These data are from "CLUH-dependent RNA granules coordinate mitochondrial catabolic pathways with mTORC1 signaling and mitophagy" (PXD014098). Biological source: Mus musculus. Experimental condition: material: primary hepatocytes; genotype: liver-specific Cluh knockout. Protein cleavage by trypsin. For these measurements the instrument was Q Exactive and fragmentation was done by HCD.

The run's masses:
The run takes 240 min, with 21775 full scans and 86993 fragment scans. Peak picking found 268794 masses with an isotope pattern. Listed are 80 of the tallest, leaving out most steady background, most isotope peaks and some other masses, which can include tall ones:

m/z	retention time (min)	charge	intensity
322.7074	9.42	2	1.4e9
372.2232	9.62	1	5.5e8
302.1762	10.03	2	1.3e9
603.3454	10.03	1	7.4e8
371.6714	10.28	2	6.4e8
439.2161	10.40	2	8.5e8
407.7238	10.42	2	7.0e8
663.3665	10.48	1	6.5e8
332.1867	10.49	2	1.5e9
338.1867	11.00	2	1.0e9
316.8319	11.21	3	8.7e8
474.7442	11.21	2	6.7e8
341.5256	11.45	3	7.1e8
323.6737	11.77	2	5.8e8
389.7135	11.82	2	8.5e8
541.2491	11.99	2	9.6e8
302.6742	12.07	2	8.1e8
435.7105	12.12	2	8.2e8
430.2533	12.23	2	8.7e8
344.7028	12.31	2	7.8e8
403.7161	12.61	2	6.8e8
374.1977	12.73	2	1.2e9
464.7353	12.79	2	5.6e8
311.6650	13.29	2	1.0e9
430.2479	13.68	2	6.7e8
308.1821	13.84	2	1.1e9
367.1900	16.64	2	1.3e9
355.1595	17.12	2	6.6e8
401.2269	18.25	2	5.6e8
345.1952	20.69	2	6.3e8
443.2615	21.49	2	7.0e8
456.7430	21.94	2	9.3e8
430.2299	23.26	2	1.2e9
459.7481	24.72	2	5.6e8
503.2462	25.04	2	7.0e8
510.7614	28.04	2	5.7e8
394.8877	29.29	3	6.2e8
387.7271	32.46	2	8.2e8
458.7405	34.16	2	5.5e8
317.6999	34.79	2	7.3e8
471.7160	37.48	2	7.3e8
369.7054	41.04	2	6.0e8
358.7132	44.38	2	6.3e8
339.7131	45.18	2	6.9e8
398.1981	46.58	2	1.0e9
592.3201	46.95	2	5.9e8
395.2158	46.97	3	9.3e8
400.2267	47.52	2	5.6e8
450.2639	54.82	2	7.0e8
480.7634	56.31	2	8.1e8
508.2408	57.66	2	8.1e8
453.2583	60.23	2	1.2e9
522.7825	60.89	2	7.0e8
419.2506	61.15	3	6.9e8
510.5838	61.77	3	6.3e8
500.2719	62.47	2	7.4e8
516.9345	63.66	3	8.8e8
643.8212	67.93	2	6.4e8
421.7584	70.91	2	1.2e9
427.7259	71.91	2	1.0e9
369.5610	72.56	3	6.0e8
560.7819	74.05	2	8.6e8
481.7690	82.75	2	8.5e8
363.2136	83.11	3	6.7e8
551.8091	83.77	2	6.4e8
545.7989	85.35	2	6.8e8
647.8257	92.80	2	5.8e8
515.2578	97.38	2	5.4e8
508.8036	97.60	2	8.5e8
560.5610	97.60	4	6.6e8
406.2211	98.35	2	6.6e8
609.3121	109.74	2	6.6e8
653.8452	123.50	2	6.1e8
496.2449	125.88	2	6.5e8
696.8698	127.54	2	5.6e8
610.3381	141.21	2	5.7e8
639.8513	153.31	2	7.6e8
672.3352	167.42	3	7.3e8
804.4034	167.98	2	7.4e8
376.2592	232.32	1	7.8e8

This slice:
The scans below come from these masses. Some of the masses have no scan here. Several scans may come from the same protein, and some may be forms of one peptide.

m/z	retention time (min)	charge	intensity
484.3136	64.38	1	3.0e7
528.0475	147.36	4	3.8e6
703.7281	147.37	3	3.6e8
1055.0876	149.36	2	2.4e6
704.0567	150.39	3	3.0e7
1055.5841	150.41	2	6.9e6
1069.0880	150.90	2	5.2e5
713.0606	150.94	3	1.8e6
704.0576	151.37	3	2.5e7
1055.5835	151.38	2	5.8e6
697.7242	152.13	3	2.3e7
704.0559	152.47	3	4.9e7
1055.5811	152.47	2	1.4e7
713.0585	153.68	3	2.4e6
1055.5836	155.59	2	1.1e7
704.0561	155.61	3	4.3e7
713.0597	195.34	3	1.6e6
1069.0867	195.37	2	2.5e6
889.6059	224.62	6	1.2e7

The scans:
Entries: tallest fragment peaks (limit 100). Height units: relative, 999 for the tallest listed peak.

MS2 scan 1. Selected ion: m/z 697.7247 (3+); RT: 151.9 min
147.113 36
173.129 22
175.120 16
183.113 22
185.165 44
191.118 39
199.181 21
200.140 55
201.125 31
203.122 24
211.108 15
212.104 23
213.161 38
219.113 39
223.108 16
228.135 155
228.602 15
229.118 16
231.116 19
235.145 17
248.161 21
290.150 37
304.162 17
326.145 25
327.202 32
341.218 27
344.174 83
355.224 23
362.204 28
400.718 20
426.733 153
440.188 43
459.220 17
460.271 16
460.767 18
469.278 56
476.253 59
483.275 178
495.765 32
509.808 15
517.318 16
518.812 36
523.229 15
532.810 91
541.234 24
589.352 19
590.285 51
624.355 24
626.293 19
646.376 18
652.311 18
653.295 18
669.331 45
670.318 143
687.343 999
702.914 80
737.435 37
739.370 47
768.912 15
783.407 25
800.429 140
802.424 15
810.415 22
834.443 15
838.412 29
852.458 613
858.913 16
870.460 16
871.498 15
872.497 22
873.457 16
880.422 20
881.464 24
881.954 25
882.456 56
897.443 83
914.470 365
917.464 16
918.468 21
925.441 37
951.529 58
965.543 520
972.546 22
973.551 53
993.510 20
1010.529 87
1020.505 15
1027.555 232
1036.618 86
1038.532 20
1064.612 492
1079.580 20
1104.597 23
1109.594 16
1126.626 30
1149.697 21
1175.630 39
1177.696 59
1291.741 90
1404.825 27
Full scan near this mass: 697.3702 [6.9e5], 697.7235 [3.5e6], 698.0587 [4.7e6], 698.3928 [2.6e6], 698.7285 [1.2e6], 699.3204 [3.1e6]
Marked peaks: 147.113 (y1) | 173.129 (int. SI-CO) | 183.113 (int. SI-H2O) | 185.165 (int. LV-CO) | 199.181 (a2) | 200.140 (int. IN-CO) | 201.125 (int. SI) | 212.104 (int. PN) | 213.161 (int. LV) | 228.135 (int. IN) | 229.118 (int. ID) | 248.161 (y2) | 304.162 (b6-NH3²⁺) | 326.145 (int. PNN) | 327.202 (int. VIN) | 341.218 (int. INL) | 344.174 (y6²⁺) | 362.204 (y3) | 400.718 (y7²⁺) | 426.733 (b8²⁺) | 440.188 (int. PNNN) | 459.220 (y4-NH3) | 483.275 (b9²⁺) | 532.810 (b10²⁺) | 541.234 (int. PNNNT) | 589.352 (b11²⁺) | 590.285 (y5) | 646.376 (b12²⁺) | 669.331 (y6-H2O) | 670.318 (y6-NH3) | 687.343 (y6) | 702.914 (b13²⁺) | 737.435 (b7) | 783.407 (y7-NH3) | 800.429 (y7) | 834.443 (b8-H2O) | 852.458 (b8) | 897.443 (y8-NH3) | 914.470 (y8) | 965.543 (b9) | 1010.529 (y9-NH3) | 1027.555 (y9) | 1036.618 (a10) | 1064.612 (b10) | 1109.594 (y10-NH3) | 1126.626 (y10) | 1149.697 (a11) | 1177.696 (b11) | 1291.741 (b12) | 1404.825 (b13)
Best match: LIRD(-h2o)GSIDLVINLPNNNTK [0.55]; alternatively LIRDGS(-h2o)IDLVINLPNNNTK [0.20]; alternatively LIRDGSID(-h2o)LVINLPNNNTK [0.10]
Too few site-determining ions to place the modification firmly.

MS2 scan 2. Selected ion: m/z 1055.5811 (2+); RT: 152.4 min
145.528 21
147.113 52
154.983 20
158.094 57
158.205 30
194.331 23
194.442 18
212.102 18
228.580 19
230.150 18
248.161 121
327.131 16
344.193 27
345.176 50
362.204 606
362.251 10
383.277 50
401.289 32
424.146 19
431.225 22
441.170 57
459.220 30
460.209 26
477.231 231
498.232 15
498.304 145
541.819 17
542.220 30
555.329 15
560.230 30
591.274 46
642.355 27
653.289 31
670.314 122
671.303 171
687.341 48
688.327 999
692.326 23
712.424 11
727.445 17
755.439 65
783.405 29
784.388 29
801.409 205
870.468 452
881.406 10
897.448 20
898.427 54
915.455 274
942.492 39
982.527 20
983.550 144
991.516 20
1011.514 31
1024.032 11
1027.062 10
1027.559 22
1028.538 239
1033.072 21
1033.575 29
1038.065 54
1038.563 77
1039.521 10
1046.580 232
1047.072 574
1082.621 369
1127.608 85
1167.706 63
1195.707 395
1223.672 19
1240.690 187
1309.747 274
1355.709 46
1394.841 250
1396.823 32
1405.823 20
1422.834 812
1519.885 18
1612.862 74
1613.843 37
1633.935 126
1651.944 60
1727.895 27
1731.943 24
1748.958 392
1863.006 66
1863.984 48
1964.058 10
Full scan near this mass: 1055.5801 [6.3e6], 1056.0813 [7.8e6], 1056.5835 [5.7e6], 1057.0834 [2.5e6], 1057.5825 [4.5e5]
Marked peaks: 147.113 (y1) | 212.102 (int. PN) | 230.150 (y2-H2O) | 248.161 (y2) | 327.131 (int. PNN(deam)) | 344.193 (y3-H2O) | 345.176 (y3-NH3) | 362.204 (y3) | 383.277 (b3) | 459.220 (y4-H2O) | 460.209 (y4-NH3) | 477.231 (y4) | 498.304 (b4) | 541.819 (b10²⁺) | 542.220 (int. PNN(deam)NT) | 555.329 (b5) | 591.274 (y5) | 642.355 (b6) | 670.314 (y6-H2O) | 671.303 (y6-NH3) | 688.327 (y6) | 727.445 (a7) | 755.439 (b7) | 783.405 (y7-H2O) | 784.388 (y7-NH3) | 801.409 (y7) | 870.468 (b8) | 897.448 (y8-H2O) | 898.427 (y8-NH3) | 915.455 (y8) | 942.492 (y17²⁺) | 982.527 (b18²⁺) | 983.550 (b9) | 1011.514 (y9-NH3) | 1028.538 (y9) | 1046.580 (precursor-H2O²⁺) | 1047.072 (precursor-NH3²⁺) | 1082.621 (b10) | 1127.608 (y10) | 1167.706 (a11) | 1195.707 (b11) | 1223.672 (y11-NH3) | 1240.690 (y11) | 1309.747 (b12) | 1355.709 (y12) | 1394.841 (a13) | 1422.834 (b13) | 1519.885 (b14) | 1612.862 (y15) | 1633.935 (b15) | 1727.895 (y16) | 1731.943 (b16-NH3) | 1748.958 (b16) | 1863.006 (b17) | 1964.058 (b18)
Best match: LIRDGSIDLVINLPNN(deam)NTK [0.99]

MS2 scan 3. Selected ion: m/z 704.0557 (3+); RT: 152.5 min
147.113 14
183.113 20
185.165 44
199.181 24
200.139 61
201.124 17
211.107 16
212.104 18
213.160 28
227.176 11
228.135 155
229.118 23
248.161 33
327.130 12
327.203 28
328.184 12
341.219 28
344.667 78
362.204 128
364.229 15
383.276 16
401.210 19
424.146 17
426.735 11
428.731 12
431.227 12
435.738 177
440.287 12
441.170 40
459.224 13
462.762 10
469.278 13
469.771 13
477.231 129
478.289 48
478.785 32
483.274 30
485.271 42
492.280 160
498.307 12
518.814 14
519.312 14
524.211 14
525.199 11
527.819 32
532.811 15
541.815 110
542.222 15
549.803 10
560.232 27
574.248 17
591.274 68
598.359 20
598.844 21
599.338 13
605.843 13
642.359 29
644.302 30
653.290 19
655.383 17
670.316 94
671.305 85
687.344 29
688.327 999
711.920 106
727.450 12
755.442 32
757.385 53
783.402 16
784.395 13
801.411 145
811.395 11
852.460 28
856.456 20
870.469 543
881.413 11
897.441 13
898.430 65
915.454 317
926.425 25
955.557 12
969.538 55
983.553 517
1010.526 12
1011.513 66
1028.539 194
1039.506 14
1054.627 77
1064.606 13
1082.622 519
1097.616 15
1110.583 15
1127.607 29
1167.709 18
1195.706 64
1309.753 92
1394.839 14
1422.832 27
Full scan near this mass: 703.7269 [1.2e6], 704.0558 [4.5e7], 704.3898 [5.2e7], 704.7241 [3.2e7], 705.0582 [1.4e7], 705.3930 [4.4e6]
Same neutral mass as scan 2, at another charge and at about the same time. The peaks in common include that scan's y3, y4, y5, y6, y7, y8, y9 and y10.
Marked peaks: 147.113 (y1) | 183.113 (int. SI-H2O) | 185.165 (int. LV-CO) | 199.181 (a2) | 200.139 (int. IN-CO) | 201.124 (int. SI) | 212.104 (int. PN) | 213.160 (int. LV) | 227.176 (b2) | 228.135 (int. IN) | 229.118 (int. ID) | 248.161 (y2) | 327.130 (int. PNN(deam)) | 327.203 (int. VIN) | 328.184 (int. DLV) | 341.219 (int. INL) | 344.667 (y6²⁺) | 362.204 (y3) | 383.276 (b3) | 401.210 (y7²⁺) | 426.735 (b8-H2O²⁺) | 435.738 (b8²⁺) | 440.287 (int. LVIN) | 441.170 (int. PNN(deam)N) | 459.224 (y4-H2O) | 477.231 (y4) | 483.274 (b9-H2O²⁺) | 492.280 (b9²⁺) | 498.307 (b4) | 532.811 (b10-H2O²⁺) | 541.815 (b10²⁺) | 542.222 (int. PNN(deam)NT) | 574.248 (y5-NH3) | 591.274 (y5) | 598.359 (b11²⁺) | 642.359 (b6) | 655.383 (b12²⁺) | 670.316 (y6-H2O) | 671.305 (y6-NH3) | 688.327 (y6) | 711.920 (b13²⁺) | 727.450 (a7) | 755.442 (b7) | 783.402 (y7-H2O) | 801.411 (y7) | 852.460 (b8-H2O) | 870.469 (b8) | 897.441 (y8-H2O) | 898.430 (y8-NH3) | 915.454 (y8) | 955.557 (a9) | 983.553 (b9) | 1010.526 (y9-H2O) | 1011.513 (y9-NH3) | 1028.539 (y9) | 1054.627 (a10) | 1064.606 (b10-H2O) | 1082.622 (b10) | 1110.583 (y10-NH3) | 1127.607 (y10) | 1167.709 (a11) | 1195.706 (b11) | 1309.753 (b12) | 1394.839 (a13) | 1422.832 (b13)
Best match: LIRDGSIDLVINLPNN(deam)NTK [0.95]

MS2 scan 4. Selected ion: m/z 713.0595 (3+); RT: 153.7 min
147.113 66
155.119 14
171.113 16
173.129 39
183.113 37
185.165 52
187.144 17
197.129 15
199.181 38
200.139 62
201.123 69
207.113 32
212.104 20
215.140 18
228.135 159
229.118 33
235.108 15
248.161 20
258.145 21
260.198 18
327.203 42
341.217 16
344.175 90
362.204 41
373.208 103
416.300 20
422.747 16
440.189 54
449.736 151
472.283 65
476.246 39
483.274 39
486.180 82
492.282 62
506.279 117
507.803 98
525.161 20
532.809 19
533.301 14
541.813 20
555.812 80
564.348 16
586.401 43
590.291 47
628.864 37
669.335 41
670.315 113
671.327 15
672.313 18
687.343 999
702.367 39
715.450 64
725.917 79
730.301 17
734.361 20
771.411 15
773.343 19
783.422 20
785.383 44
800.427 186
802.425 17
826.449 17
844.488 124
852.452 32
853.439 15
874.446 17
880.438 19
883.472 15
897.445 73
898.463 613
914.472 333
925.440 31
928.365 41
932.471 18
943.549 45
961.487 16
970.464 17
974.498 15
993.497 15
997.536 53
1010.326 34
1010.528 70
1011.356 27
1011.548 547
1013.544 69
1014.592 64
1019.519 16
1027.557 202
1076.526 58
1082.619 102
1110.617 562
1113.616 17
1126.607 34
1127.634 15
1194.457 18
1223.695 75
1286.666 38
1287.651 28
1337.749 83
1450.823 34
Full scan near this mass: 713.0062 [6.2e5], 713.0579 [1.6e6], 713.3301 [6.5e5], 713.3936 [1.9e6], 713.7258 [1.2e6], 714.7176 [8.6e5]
Marked peaks: 147.113 (y1) | 199.181 (a2) | 200.139 (int. IN-CO) | 201.123 (int. S(fo)I-CO) | 212.104 (int. PN) | 228.135 (int. IN) | 229.118 (int. S(fo)I) | 248.161 (y2) | 327.203 (int. VIN) | 341.217 (int. INL) | 344.175 (y6²⁺) | 362.204 (y3) | 440.189 (int. PNNN) | 449.736 (b8²⁺) | 476.246 (y4) | 506.279 (b9²⁺) | 555.812 (b10²⁺) | 590.291 (y5) | 669.335 (y6-H2O) | 670.315 (y6-NH3) | 687.343 (y6) | 725.917 (b13²⁺) | 800.427 (y7) | 897.445 (y8-NH3) | 898.463 (b8) | 914.472 (y8) | 1010.528 (y9-NH3) | 1011.548 (b9) | 1027.557 (y9) | 1082.619 (a10) | 1110.617 (b10) | 1223.695 (b11) | 1337.749 (b12) | 1450.823 (b13)
Best match: LIRDGS(fo)IDLVINLPNNNTK [0.45]; alternatively (fo)-LIRDGSIDLVINLPNNNTK [0.25]
Too few site-determining ions to place the modification firmly.

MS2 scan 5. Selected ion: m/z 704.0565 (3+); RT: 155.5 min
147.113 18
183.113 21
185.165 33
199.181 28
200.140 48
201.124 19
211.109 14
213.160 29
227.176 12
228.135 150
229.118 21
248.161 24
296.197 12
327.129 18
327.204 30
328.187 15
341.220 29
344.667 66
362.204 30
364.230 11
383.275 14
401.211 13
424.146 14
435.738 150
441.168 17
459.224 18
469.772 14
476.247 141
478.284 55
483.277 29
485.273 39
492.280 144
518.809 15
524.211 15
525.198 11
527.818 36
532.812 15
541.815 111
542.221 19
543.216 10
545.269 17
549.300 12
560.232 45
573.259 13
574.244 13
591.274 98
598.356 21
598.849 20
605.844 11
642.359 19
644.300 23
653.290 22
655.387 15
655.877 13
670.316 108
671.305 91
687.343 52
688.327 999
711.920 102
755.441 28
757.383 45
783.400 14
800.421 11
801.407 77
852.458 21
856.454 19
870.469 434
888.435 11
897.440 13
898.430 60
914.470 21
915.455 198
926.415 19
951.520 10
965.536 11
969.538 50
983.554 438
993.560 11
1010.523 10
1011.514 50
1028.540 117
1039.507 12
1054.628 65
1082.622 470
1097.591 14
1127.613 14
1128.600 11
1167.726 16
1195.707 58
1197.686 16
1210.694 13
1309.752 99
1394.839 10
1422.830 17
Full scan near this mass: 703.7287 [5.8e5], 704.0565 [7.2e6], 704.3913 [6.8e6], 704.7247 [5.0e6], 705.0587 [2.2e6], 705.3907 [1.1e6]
The same neutral mass as scan 2, in a different charge state, but 3 min later. A modification may sit on another residue here, which would move the fragments between the two sites. Recurring here: that scan's y2, y3, y5, y6, y7, y8, y9 and y10.
Marked peaks: 147.113 (y1) | 183.113 (int. SI-H2O) | 185.165 (int. LV-CO) | 199.181 (a2) | 200.140 (int. IN-CO) | 201.124 (int. SI) | 213.160 (int. LV) | 227.176 (b2) | 228.135 (int. IN) | 229.118 (int. ID) | 248.161 (y2) | 327.129 (int. PN(deam)N) | 327.204 (int. VIN) | 328.187 (int. DLV) | 341.220 (int. INL) | 344.667 (y6²⁺) | 362.204 (y3) | 383.275 (b3) | 401.211 (y7²⁺) | 435.738 (b8²⁺) | 459.224 (y4-NH3) | 476.247 (y4) | 483.277 (b9-H2O²⁺) | 492.280 (b9²⁺) | 532.812 (b10-H2O²⁺) | 541.815 (b10²⁺) | 542.221 (int. PN(deam)NNT) | 573.259 (y5-H2O) | 574.244 (y5-NH3) | 591.274 (y5) | 598.356 (b11²⁺) | 642.359 (b6) | 670.316 (y6-H2O) | 671.305 (y6-NH3) | 688.327 (y6) | 711.920 (b13²⁺) | 755.441 (b7) | 783.400 (y7-H2O) | 801.407 (y7) | 852.458 (b8-H2O) | 870.469 (b8) | 897.440 (y8-H2O) | 898.430 (y8-NH3) | 915.455 (y8) | 965.536 (b9-H2O) | 983.554 (b9) | 1010.523 (y9-H2O) | 1011.514 (y9-NH3) | 1028.540 (y9) | 1054.628 (a10) | 1082.622 (b10) | 1127.613 (y10) | 1195.707 (b11) | 1309.752 (b12) | 1394.839 (a13) | 1422.830 (b13)
Best match: LIRDGSIDLVINLPN(deam)NNTK [0.95]

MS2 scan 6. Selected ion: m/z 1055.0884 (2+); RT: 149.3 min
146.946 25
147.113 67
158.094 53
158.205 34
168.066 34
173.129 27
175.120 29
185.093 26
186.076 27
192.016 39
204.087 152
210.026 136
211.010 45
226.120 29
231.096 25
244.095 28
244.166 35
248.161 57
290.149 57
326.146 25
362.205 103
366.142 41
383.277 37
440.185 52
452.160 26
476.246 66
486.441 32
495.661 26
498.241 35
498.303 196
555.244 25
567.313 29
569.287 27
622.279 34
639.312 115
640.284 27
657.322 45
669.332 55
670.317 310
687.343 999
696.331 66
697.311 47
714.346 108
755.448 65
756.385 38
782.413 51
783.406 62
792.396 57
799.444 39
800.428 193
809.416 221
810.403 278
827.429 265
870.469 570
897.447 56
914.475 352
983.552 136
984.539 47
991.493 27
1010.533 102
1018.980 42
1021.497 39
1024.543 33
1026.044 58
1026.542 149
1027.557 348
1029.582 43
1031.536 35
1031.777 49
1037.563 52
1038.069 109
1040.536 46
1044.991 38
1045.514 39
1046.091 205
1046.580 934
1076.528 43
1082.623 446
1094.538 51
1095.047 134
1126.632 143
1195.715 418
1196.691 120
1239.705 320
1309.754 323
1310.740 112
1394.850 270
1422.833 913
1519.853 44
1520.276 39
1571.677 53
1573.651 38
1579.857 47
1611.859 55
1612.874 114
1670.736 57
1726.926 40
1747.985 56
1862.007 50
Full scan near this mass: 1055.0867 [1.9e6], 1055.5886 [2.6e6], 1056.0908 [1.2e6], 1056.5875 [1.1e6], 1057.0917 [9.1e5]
Against scan 3, this peptide measures about 0.98 Da lighter. The peaks in common include scan 3's b9, b10, b11, b12, b13, y1, y2 and y3. Shifted by that mass: scan 3's y4 to 476.246, y6 to 687.343, y7 to 800.428, y8 to 914.475, y9 to 1027.557.
Marked peaks: 147.113 (y1) | 248.161 (y2) | 326.146 (int. PNN) | 362.205 (y3) | 383.277 (b3) | 476.246 (y4) | 498.303 (b4) | 669.332 (y6-H2O) | 670.317 (y6-NH3) | 687.343 (y6) | 755.448 (b7) | 782.413 (y7-H2O) | 783.406 (y7-NH3) | 800.428 (y7) | 870.469 (b8) | 897.447 (y8-NH3) | 914.475 (y8) | 983.552 (b9) | 1010.533 (y9-NH3) | 1027.557 (y9) | 1046.091 (precursor-H2O²⁺) | 1046.580 (precursor-NH3²⁺) | 1082.623 (b10) | 1126.632 (y10) | 1195.715 (b11) | 1239.705 (y11) | 1309.754 (b12) | 1422.833 (b13) | 1611.859 (y15) | 1726.926 (y16) | 1747.985 (b16) | 1862.007 (b17)
Best match: LIRDGSIDLVINLPNNNTK [0.99]

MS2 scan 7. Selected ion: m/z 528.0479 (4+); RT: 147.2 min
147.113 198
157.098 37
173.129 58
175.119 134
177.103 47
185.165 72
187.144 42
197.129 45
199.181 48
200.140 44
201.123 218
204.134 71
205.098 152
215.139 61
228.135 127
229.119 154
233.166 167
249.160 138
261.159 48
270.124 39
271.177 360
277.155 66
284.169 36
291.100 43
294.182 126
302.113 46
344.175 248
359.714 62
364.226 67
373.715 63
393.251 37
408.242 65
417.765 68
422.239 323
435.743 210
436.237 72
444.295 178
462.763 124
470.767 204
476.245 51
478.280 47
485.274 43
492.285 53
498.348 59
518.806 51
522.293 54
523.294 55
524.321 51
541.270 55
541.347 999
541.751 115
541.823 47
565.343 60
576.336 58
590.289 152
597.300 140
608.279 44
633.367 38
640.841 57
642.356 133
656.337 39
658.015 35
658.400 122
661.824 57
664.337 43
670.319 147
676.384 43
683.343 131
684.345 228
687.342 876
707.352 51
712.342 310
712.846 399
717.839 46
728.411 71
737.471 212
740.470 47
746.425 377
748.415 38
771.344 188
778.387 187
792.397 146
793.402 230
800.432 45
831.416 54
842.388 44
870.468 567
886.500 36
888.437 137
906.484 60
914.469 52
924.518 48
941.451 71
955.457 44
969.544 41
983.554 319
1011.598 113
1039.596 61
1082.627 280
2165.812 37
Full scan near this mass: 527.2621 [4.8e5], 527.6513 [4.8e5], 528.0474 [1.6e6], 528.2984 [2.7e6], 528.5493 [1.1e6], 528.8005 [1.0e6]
The same neutral mass as scan 6, at another charge, but 2 min earlier. Shared peaks include that scan's b8, b9, b10, y1, y4, y6, y7 and y8.
Marked peaks: 147.113 (y1) | 199.181 (a2) | 344.175 (y6²⁺) | 435.743 (b8²⁺) | 476.245 (y4) | 492.285 (b9²⁺) | 541.823 (b10²⁺) | 590.289 (y5) | 642.356 (b6) | 670.319 (y6-NH3) | 687.342 (y6) | 800.432 (y7) | 870.468 (b8) | 914.469 (y8) | 983.554 (b9) | 1082.627 (b10)
Best match: LIRDGSIDLVINLPNNNTK [0.99]

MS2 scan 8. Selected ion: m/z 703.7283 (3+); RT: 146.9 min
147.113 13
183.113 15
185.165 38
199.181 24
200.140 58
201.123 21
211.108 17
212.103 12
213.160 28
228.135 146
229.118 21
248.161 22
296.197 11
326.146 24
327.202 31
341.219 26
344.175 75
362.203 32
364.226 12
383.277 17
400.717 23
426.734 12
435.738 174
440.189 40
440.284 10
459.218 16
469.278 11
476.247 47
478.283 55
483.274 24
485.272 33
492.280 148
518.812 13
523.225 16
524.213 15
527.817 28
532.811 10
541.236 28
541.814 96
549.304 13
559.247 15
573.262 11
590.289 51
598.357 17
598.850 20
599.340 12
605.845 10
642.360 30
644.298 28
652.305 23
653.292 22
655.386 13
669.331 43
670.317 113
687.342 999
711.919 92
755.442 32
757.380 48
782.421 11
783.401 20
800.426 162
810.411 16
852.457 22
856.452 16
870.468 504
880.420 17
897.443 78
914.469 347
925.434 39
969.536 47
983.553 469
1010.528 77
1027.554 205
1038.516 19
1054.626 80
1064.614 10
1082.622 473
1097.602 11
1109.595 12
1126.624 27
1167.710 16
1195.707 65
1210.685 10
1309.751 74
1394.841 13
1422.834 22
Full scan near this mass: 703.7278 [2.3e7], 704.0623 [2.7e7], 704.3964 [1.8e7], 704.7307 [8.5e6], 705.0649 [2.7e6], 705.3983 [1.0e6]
The same neutral mass as scan 7, in a different charge state and at about the same time. The peaks in common include that scan's b10²⁺, y1, y4, y5, y6, y6²⁺, y7 and y8.
Marked peaks: 147.113 (y1) | 183.113 (int. SI-H2O) | 185.165 (int. LV-CO) | 199.181 (a2) | 200.140 (int. IN-CO) | 201.123 (int. SI) | 212.103 (int. PN) | 213.160 (int. LV) | 228.135 (int. IN) | 229.118 (int. ID) | 248.161 (y2) | 326.146 (int. PNN) | 327.202 (int. VIN) | 341.219 (int. INL) | 344.175 (y6²⁺) | 362.203 (y3) | 383.277 (b3) | 400.717 (y7²⁺) | 426.734 (b8-H2O²⁺) | 435.738 (b8²⁺) | 440.189 (int. PNNN) | 440.284 (int. LVIN) | 459.218 (y4-NH3) | 476.247 (y4) | 483.274 (b9-H2O²⁺) | 492.280 (b9²⁺) | 532.811 (b10-H2O²⁺) | 541.236 (int. PNNNT) | 541.814 (b10²⁺) | 573.262 (y5-NH3) | 590.289 (y5) | 598.357 (b11²⁺) | 642.360 (b6) | 669.331 (y6-H2O) | 670.317 (y6-NH3) | 687.342 (y6) | 711.919 (b13²⁺) | 755.442 (b7) | 782.421 (y7-H2O) | 783.401 (y7-NH3) | 800.426 (y7) | 852.457 (b8-H2O) | 870.468 (b8) | 897.443 (y8-NH3) | 914.469 (y8) | 983.553 (b9) | 1010.528 (y9-NH3) | 1027.554 (y9) | 1054.626 (a10) | 1064.614 (b10-H2O) | 1082.622 (b10) | 1109.595 (y10-NH3) | 1126.624 (y10) | 1167.710 (a11) | 1195.707 (b11) | 1309.751 (b12) | 1394.841 (a13) | 1422.834 (b13)
Best match: LIRDGSIDLVINLPNNNTK [0.99]

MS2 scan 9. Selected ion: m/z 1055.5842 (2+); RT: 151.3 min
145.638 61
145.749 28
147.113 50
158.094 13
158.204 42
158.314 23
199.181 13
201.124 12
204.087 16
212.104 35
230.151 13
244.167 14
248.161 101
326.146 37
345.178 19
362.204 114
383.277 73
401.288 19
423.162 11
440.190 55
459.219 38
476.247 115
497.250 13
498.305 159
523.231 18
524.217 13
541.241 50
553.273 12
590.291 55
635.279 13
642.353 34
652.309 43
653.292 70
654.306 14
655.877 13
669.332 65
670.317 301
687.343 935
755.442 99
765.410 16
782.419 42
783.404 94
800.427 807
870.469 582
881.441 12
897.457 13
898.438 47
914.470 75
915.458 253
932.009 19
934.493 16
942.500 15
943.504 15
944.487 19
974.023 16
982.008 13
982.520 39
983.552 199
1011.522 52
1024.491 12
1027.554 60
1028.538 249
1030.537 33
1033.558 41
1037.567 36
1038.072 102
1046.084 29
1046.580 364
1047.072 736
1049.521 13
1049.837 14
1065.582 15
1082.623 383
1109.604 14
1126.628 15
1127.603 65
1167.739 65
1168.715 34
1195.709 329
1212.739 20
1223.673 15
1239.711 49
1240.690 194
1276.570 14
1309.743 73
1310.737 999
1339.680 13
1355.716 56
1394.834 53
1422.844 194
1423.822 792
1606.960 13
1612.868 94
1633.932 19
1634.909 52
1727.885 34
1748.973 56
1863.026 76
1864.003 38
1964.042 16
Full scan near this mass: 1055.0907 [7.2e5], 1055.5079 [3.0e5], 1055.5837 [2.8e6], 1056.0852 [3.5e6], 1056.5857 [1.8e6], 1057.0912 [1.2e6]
Same neutral mass as scan 5, in a different charge state, but 4 min earlier. A modification may sit on another residue here, which would move the fragments between the two sites. Recurring here: scan 5's b11, y1, y2, y3, y4, y8, y9 and y10.
Marked peaks: 147.113 (y1) | 199.181 (a2) | 201.124 (int. SI) | 212.104 (int. PN) | 230.151 (y2-H2O) | 248.161 (y2) | 326.146 (int. PNN) | 345.178 (y3-NH3) | 362.204 (y3) | 383.277 (b3) | 440.190 (int. PNNN) | 459.219 (y4-NH3) | 476.247 (y4) | 498.305 (b4) | 541.241 (int. PNNNT) | 590.291 (y5) | 642.353 (b6) | 655.877 (b12²⁺) | 669.332 (y6-H2O) | 670.317 (y6-NH3) | 687.343 (y6) | 755.442 (b7) | 782.419 (y7-H2O) | 783.404 (y7-NH3) | 800.427 (y7) | 870.469 (b8) | 898.438 (y8-NH3) | 915.458 (y8) | 932.009 (b17²⁺) | 942.500 (y17²⁺) | 974.023 (b18-NH3²⁺) | 982.520 (b18²⁺) | 983.552 (b9) | 1011.522 (y9-NH3) | 1028.538 (y9) | 1046.580 (precursor-H2O²⁺) | 1047.072 (precursor-NH3²⁺) | 1065.582 (b10-NH3) | 1082.623 (b10) | 1109.604 (y10-H2O) | 1127.603 (y10) | 1195.709 (b11) | 1223.673 (y11-NH3) | 1240.690 (y11) | 1310.737 (b12) | 1355.716 (y12) | 1423.822 (b13) | 1612.868 (y15) | 1634.909 (b15) | 1727.885 (y16) | 1748.973 (b16) | 1964.042 (b18)
Best match: LIRDGSIDLVIN(deam)LPNNNTK [0.99]

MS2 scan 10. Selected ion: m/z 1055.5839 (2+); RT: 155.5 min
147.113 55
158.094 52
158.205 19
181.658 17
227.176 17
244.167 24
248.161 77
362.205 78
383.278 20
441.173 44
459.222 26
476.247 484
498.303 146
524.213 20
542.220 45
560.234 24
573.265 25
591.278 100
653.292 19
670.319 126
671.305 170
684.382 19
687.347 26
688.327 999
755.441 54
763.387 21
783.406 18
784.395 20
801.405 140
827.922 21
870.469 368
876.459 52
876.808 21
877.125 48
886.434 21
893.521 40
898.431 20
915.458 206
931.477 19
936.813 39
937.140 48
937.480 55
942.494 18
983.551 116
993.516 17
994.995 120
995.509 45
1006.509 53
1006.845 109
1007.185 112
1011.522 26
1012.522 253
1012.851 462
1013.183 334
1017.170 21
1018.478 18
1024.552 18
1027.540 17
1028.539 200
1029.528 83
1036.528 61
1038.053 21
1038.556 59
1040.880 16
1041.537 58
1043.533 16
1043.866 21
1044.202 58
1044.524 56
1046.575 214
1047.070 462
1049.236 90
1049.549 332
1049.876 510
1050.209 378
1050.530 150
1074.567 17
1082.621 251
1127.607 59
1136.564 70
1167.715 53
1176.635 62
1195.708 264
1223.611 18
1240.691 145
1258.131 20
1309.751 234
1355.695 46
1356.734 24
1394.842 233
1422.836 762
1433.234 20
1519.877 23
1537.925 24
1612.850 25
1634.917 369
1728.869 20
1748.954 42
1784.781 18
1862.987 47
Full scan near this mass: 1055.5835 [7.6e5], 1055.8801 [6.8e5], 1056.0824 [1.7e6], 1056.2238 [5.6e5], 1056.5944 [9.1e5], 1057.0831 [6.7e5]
Same precursor as scan 9, but 4 min later. A modification may sit on another residue here, which would move the fragments between the two sites. Shared peaks include that scan's y3, y4, y8, y9, y10, y11, y15 and y17²⁺.
Marked peaks: 147.113 (y1) | 227.176 (b2) | 248.161 (y2) | 362.205 (y3) | 383.278 (b3) | 441.173 (int. PN(deam)NN) | 459.222 (y4-NH3) | 476.247 (y4) | 498.303 (b4) | 542.220 (int. PN(deam)NNT) | 573.265 (y5-H2O) | 591.278 (y5) | 670.319 (y6-H2O) | 671.305 (y6-NH3) | 688.327 (y6) | 755.441 (b7) | 783.406 (y7-H2O) | 801.405 (y7) | 870.469 (b8) | 898.431 (y8-NH3) | 915.458 (y8) | 942.494 (y17²⁺) | 983.551 (b9) | 1011.522 (y9-NH3) | 1028.539 (y9) | 1046.575 (precursor-H2O²⁺) | 1047.070 (precursor-NH3²⁺) | 1082.621 (b10) | 1127.607 (y10) | 1167.715 (a11) | 1195.708 (b11) | 1240.691 (y11) | 1309.751 (b12) | 1394.842 (a13) | 1422.836 (b13) | 1519.877 (b14) | 1612.850 (y15) | 1634.917 (b15) | 1748.954 (b16) | 1862.987 (b17)
Best match: LIRDGSIDLVINLPN(deam)NNTK [0.99]

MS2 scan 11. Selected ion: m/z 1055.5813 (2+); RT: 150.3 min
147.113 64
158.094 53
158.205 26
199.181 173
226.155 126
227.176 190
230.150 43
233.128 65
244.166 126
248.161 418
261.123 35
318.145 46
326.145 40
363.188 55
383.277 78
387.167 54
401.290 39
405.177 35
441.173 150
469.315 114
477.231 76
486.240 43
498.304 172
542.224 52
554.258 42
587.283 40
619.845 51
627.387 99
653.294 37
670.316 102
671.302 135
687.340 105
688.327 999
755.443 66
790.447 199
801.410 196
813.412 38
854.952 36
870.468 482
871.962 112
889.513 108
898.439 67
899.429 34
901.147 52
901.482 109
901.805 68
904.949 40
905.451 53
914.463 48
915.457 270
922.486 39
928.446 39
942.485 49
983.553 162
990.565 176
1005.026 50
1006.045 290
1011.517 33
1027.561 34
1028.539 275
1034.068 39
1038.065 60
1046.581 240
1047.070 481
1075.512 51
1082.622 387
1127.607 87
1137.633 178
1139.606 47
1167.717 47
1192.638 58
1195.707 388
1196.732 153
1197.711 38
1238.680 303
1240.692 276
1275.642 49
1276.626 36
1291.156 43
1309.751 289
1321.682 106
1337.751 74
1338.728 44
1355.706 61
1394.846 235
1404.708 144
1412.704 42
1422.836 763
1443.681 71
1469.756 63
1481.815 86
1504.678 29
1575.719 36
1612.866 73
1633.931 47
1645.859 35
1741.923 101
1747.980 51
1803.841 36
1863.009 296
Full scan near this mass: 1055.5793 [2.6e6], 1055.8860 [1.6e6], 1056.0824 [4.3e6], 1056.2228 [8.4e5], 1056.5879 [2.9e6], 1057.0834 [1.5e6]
Same neutral mass as scan 5, in a different charge state, but 5 min earlier. A modification may sit on another residue here, which would move the fragments between the two sites. Shared peaks include scan 5's b13, y1, y2, y6, y7, y8, y9 and y10.
Marked peaks: 147.113 (y1) | 199.181 (a2) | 227.176 (b2) | 230.150 (y2-H2O) | 248.161 (y2) | 326.145 (int. PNN) | 363.188 (y3) | 383.277 (b3) | 441.173 (int. PNNN(deam)) | 477.231 (y4) | 498.304 (b4) | 542.224 (int. PNNN(deam)T) | 670.316 (y6-H2O) | 671.302 (y6-NH3) | 688.327 (y6) | 755.443 (b7) | 801.410 (y7) | 870.468 (b8) | 915.457 (y8) | 983.553 (b9) | 1011.517 (y9-NH3) | 1028.539 (y9) | 1046.581 (precursor-H2O²⁺) | 1047.070 (precursor-NH3²⁺) | 1082.622 (b10) | 1127.607 (y10) | 1167.717 (a11) | 1195.707 (b11) | 1240.692 (y11) | 1309.751 (b12) | 1394.846 (a13) | 1422.836 (b13) | 1612.866 (y15) | 1633.931 (b15) | 1747.980 (b16) | 1863.009 (b17)
Best match: LIRDGSIDLVINLPNNN(deam)TK [0.99]

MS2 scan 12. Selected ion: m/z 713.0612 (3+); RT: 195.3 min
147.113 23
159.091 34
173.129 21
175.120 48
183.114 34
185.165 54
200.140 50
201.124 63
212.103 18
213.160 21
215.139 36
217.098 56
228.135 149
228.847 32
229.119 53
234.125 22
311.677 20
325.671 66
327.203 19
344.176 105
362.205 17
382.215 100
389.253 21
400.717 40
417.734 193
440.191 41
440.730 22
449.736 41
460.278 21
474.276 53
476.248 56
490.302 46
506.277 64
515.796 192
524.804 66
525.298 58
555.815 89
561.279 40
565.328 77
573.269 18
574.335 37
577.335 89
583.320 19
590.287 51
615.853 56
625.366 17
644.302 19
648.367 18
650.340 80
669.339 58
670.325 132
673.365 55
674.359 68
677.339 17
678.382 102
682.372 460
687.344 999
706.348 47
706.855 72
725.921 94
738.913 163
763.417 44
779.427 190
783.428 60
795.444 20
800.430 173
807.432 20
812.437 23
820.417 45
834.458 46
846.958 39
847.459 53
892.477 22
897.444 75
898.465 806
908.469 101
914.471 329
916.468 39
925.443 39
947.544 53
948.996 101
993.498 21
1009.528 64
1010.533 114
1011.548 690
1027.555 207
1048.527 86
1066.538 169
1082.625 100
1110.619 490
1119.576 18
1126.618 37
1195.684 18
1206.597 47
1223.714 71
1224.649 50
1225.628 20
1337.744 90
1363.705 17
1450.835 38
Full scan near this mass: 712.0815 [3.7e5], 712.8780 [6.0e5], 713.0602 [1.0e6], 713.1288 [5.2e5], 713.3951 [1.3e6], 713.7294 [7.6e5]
Marked peaks: 147.113 (y1) | 173.129 (int. SI-CO) | 183.114 (int. SI-H2O) | 185.165 (int. LV-CO) | 200.140 (int. IN-CO) | 201.124 (int. SI) | 212.103 (int. PN) | 213.160 (int. LV) | 228.135 (int. IN) | 229.119 (int. ID) | 327.203 (int. VIN) | 344.176 (y6²⁺) | 362.205 (y3) | 400.717 (y7²⁺) | 440.191 (int. PNNN) | 440.730 (b8-H2O²⁺) | 449.736 (b8²⁺) | 476.248 (y4) | 506.277 (b9²⁺) | 555.815 (b10²⁺) | 573.269 (y5-NH3) | 583.320 (b5) | 590.287 (y5) | 669.339 (y6-H2O) | 670.325 (y6-NH3) | 687.344 (y6) | 725.921 (b13²⁺) | 800.430 (y7) | 897.444 (y8-NH3) | 898.465 (b8) | 914.471 (y8) | 1010.533 (y9-NH3) | 1011.548 (b9) | 1027.555 (y9) | 1082.625 (a10) | 1110.619 (b10) | 1126.618 (y10) | 1223.714 (b11) | 1337.744 (b12) | 1450.835 (b13)
Best match: (fo)-LIRDGSIDLVINLPNNNTK [0.35]; alternatively LIRDGS(fo)IDLVINLPNNNTK [0.15]
Too few site-determining ions to place the modification firmly.

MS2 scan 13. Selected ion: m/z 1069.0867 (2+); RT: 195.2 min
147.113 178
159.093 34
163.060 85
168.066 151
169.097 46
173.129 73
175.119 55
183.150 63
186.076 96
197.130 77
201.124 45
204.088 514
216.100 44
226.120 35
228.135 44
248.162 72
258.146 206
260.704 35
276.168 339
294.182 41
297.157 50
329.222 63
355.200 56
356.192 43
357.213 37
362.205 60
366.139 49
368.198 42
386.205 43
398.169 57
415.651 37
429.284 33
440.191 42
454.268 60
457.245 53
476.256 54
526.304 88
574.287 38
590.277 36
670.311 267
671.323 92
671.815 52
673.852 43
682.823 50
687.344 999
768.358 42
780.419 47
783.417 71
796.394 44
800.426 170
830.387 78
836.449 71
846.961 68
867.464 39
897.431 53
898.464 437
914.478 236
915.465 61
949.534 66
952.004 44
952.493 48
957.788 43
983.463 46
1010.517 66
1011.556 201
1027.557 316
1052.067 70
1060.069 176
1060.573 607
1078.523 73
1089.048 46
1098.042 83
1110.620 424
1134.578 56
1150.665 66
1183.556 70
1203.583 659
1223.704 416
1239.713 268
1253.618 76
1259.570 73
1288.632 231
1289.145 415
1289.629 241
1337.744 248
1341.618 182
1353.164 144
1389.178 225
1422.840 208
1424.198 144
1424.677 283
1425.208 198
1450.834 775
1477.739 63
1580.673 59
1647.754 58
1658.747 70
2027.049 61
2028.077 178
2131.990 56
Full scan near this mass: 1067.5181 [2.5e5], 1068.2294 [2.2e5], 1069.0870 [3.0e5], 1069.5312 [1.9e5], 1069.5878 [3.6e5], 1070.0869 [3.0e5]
Against scan 8, this peptide measures about 28.00 Da heavier. The peaks in common include scan 8's y1, y2, y3, y6, y7, y8 and y9. Shifted by that mass: scan 8's b8 to 898.464, b9 to 1011.556, b10 to 1110.620, b11 to 1223.704, b12 to 1337.744.
Marked peaks: 147.113 (y1) | 173.129 (int. SI-CO) | 201.124 (int. SI) | 216.100 (int. NT) | 228.135 (int. IN) | 248.162 (y2) | 258.146 (int. GSI) | 362.205 (y3) | 440.191 (int. PNNN) | 526.304 (b4) | 670.311 (y6-NH3) | 687.344 (y6) | 800.426 (y7) | 898.464 (b8) | 914.478 (y8) | 1010.517 (y9-NH3) | 1011.556 (b9) | 1027.557 (y9) | 1060.069 (precursor-H2O²⁺) | 1060.573 (precursor-NH3²⁺) | 1110.620 (b10) | 1223.704 (b11) | 1239.713 (y11) | 1337.744 (b12) | 1422.840 (a13) | 1450.834 (b13)
Best match: (fo)-LIRDGSIDLVINLPNNNTK [0.80]

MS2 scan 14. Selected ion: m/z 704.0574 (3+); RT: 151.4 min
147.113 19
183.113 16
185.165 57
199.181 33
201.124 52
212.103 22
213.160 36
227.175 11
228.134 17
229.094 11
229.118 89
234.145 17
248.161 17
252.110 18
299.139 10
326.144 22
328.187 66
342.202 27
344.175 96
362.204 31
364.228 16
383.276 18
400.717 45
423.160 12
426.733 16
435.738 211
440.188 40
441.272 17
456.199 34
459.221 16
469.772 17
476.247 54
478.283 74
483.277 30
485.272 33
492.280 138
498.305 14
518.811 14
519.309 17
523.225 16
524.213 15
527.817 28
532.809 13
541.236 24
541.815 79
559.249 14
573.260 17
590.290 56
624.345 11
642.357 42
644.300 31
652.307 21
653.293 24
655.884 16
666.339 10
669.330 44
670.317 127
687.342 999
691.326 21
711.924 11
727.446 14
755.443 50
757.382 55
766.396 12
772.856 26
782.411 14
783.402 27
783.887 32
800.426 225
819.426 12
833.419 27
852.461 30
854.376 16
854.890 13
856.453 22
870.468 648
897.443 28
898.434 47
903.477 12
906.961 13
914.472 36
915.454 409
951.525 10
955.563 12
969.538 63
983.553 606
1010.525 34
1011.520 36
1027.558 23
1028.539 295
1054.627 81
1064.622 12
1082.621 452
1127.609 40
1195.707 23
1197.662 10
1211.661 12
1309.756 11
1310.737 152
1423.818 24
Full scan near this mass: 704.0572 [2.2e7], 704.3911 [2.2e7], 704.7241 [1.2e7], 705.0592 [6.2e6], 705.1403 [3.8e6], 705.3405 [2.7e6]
The same neutral mass as scan 11, in a different charge state. A modification may sit on another residue here, which would move the fragments between the two sites. Shared peaks include that scan's b9, b10, b11, y1, y2, y8, y9 and y10.
Marked peaks: 147.113 (y1) | 183.113 (int. SI-H2O) | 185.165 (int. LV-CO) | 199.181 (a2) | 201.124 (int. SI) | 212.103 (int. PN) | 213.160 (int. LV) | 227.175 (b2) | 229.094 (int. NN) | 229.118 (int. ID) | 248.161 (y2) | 326.144 (int. PNN) | 328.187 (int. DLV) | 342.202 (int. IDL) | 344.175 (y6²⁺) | 362.204 (y3) | 383.276 (b3) | 400.717 (y7²⁺) | 426.733 (b8-H2O²⁺) | 435.738 (b8²⁺) | 440.188 (int. PNNN) | 441.272 (int. IDLV) | 459.221 (y4-NH3) | 476.247 (y4) | 483.277 (b9-H2O²⁺) | 492.280 (b9²⁺) | 498.305 (b4) | 532.809 (b10-H2O²⁺) | 541.236 (int. PNNNT) | 541.815 (b10²⁺) | 573.260 (y5-NH3) | 590.290 (y5) | 624.345 (b6-H2O) | 642.357 (b6) | 669.330 (y6-H2O) | 670.317 (y6-NH3) | 687.342 (y6) | 727.446 (a7) | 755.443 (b7) | 782.411 (y7-H2O) | 783.402 (y7-NH3) | 800.426 (y7) | 852.461 (b8-H2O) | 870.468 (b8) | 897.443 (y8-H2O) | 898.434 (y8-NH3) | 915.454 (y8) | 955.563 (a9) | 983.553 (b9) | 1010.525 (y9-H2O) | 1011.520 (y9-NH3) | 1028.539 (y9) | 1054.627 (a10) | 1082.621 (b10) | 1127.609 (y10) | 1195.707 (b11) | 1310.737 (b12) | 1423.818 (b13)
Best match: LIRDGSIDLVIN(deam)LPNNNTK [0.99]

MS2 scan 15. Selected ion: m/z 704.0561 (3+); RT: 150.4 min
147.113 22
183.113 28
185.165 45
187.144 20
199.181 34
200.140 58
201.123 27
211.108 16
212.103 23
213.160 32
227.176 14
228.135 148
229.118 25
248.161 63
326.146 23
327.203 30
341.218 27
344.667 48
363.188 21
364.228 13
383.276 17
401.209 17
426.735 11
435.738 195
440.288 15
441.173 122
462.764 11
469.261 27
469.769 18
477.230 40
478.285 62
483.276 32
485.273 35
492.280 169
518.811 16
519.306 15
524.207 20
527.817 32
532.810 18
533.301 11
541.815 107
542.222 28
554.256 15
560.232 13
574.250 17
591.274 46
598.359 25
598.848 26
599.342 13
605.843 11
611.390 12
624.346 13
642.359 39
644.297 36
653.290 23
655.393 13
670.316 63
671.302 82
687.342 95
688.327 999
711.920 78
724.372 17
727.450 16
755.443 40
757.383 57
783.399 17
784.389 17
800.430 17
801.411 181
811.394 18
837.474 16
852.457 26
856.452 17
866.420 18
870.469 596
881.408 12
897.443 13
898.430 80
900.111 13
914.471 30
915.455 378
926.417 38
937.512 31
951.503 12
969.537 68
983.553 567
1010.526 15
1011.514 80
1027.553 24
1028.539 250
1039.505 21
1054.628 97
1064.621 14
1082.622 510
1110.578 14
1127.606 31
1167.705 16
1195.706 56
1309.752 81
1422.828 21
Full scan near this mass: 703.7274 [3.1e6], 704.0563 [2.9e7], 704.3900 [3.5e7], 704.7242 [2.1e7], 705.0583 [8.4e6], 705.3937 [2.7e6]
Same neutral mass as scan 2, at another charge, but 2 min earlier. A modification may sit on another residue here, which would move the fragments between the two sites. Shared peaks include scan 2's y2, y4, y5, y6, y7, y8, y9 and y10.
Marked peaks: 147.113 (y1) | 183.113 (int. SI-H2O) | 185.165 (int. LV-CO) | 199.181 (a2) | 200.140 (int. IN-CO) | 201.123 (int. SI) | 212.103 (int. PN) | 213.160 (int. LV) | 227.176 (b2) | 228.135 (int. IN) | 229.118 (int. ID) | 248.161 (y2) | 326.146 (int. PNN) | 327.203 (int. VIN) | 341.218 (int. INL) | 344.667 (y6²⁺) | 363.188 (y3) | 383.276 (b3) | 401.209 (y7²⁺) | 426.735 (b8-H2O²⁺) | 435.738 (b8²⁺) | 440.288 (int. LVIN) | 441.173 (int. PNNN(deam)) | 477.230 (y4) | 483.276 (b9-H2O²⁺) | 492.280 (b9²⁺) | 532.810 (b10-H2O²⁺) | 533.301 (b10-NH3²⁺) | 541.815 (b10²⁺) | 542.222 (int. PNNN(deam)T) | 574.250 (y5-NH3) | 591.274 (y5) | 598.359 (b11²⁺) | 624.346 (b6-H2O) | 642.359 (b6) | 670.316 (y6-H2O) | 671.302 (y6-NH3) | 688.327 (y6) | 711.920 (b13²⁺) | 727.450 (a7) | 755.443 (b7) | 783.399 (y7-H2O) | 784.389 (y7-NH3) | 801.411 (y7) | 852.457 (b8-H2O) | 870.469 (b8) | 897.443 (y8-H2O) | 898.430 (y8-NH3) | 915.455 (y8) | 983.553 (b9) | 1010.526 (y9-H2O) | 1011.514 (y9-NH3) | 1028.539 (y9) | 1054.628 (a10) | 1064.621 (b10-H2O) | 1082.622 (b10) | 1110.578 (y10-NH3) | 1127.606 (y10) | 1167.705 (a11) | 1195.706 (b11) | 1309.752 (b12) | 1422.828 (b13)
Best match: LIRDGSIDLVINLPNNN(deam)TK [0.95]; alternatively LIRDGSIDLVINLPNN(deam)NTK [0.05]
Too few site-determining ions to place the modification firmly.

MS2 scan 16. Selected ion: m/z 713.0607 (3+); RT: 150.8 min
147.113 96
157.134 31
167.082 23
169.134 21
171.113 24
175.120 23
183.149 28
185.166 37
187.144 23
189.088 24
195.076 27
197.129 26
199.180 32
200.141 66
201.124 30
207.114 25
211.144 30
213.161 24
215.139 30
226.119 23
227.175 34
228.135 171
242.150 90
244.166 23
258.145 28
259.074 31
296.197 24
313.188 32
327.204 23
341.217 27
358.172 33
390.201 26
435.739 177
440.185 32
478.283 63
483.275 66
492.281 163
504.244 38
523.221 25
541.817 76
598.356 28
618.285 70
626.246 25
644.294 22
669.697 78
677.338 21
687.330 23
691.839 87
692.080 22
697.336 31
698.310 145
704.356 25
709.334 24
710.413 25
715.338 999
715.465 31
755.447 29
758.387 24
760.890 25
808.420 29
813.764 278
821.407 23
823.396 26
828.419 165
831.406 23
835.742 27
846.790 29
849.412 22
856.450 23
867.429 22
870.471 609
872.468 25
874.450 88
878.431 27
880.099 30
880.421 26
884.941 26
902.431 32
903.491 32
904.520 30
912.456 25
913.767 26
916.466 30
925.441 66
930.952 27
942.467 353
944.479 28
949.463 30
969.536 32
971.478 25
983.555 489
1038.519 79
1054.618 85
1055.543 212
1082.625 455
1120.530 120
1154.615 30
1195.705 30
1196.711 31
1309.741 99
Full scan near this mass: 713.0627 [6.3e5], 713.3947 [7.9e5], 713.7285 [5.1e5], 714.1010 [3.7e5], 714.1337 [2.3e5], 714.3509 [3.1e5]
Compared with scan 8, the neutral mass is about 28.00 Da heavier. Recurring here: scan 8's b9, b9²⁺, b10, b10²⁺, b11, b11²⁺, b12 and y1. Shifted by that mass, divided by the ion's charge: that scan's y3 to 390.201, y4 to 504.244, y5 to 618.285, y6 to 715.338, y6²⁺ to 358.172.
Marked peaks: 147.113 (y1) | 183.149 (int. LP-CO) | 185.166 (int. LV-CO) | 199.180 (a2) | 200.141 (int. IN-CO) | 201.124 (int. SI) | 211.144 (int. LP) | 213.161 (int. LV) | 227.175 (b2) | 228.135 (int. IN) | 258.145 (y2-H2O) | 327.204 (int. VIN) | 341.217 (int. INL) | 358.172 (y6²⁺) | 390.201 (y3) | 435.739 (b8²⁺) | 483.275 (b9-H2O²⁺) | 492.281 (b9²⁺) | 504.244 (y4) | 541.817 (b10²⁺) | 598.356 (b11²⁺) | 618.285 (y5) | 697.336 (y6-H2O) | 698.310 (y6-NH3) | 715.338 (y6) | 755.447 (b7) | 828.419 (y7) | 870.471 (b8) | 925.441 (y8-NH3) | 942.467 (y8) | 983.555 (b9) | 1038.519 (y9-NH3) | 1055.543 (y9) | 1082.625 (b10) | 1154.615 (y10) | 1195.705 (b11) | 1196.711 (b11 isotope) | 1309.741 (b12)
Best match: LIRDGSIDLVINLPNNNT(fo)K [0.90]

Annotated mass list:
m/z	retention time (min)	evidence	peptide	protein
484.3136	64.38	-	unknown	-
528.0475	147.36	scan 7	LIRDGSIDLVINLPNNNTK	Cps1
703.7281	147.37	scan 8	LIRDGSIDLVINLPNNNTK	Cps1
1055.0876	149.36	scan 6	LIRDGSIDLVINLPNNNTK	Cps1
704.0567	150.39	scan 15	LIRDGSIDLVINLPNNN(deam)TK (site uncertain)	Cps1
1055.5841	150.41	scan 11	LIRDGSIDLVINLPNNN(deam)TK	Cps1
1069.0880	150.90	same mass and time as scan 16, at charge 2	LIRDGSIDLVINLPNNNT(fo)K	Cps1
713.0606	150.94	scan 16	LIRDGSIDLVINLPNNNT(fo)K	Cps1
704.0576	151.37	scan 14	LIRDGSIDLVIN(deam)LPNNNTK	Cps1
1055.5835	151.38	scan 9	LIRDGSIDLVIN(deam)LPNNNTK	Cps1
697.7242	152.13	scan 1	LIRD(-h2o)GSIDLVINLPNNNTK (site uncertain)	Cps1
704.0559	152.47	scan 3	LIRDGSIDLVINLPNN(deam)NTK	Cps1
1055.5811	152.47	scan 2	LIRDGSIDLVINLPNN(deam)NTK	Cps1
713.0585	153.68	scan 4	LIRDGS(fo)IDLVINLPNNNTK (only a guess)	Cps1, if the peptide is right
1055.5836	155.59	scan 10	LIRDGSIDLVINLPN(deam)NNTK	Cps1
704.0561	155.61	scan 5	LIRDGSIDLVINLPN(deam)NNTK	Cps1
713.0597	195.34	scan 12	(fo)-LIRDGSIDLVINLPNNNTK (only a guess)	Cps1, if the peptide is right
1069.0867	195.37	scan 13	(fo)-LIRDGSIDLVINLPNNNTK (uncertain)	Cps1, if the peptide is right
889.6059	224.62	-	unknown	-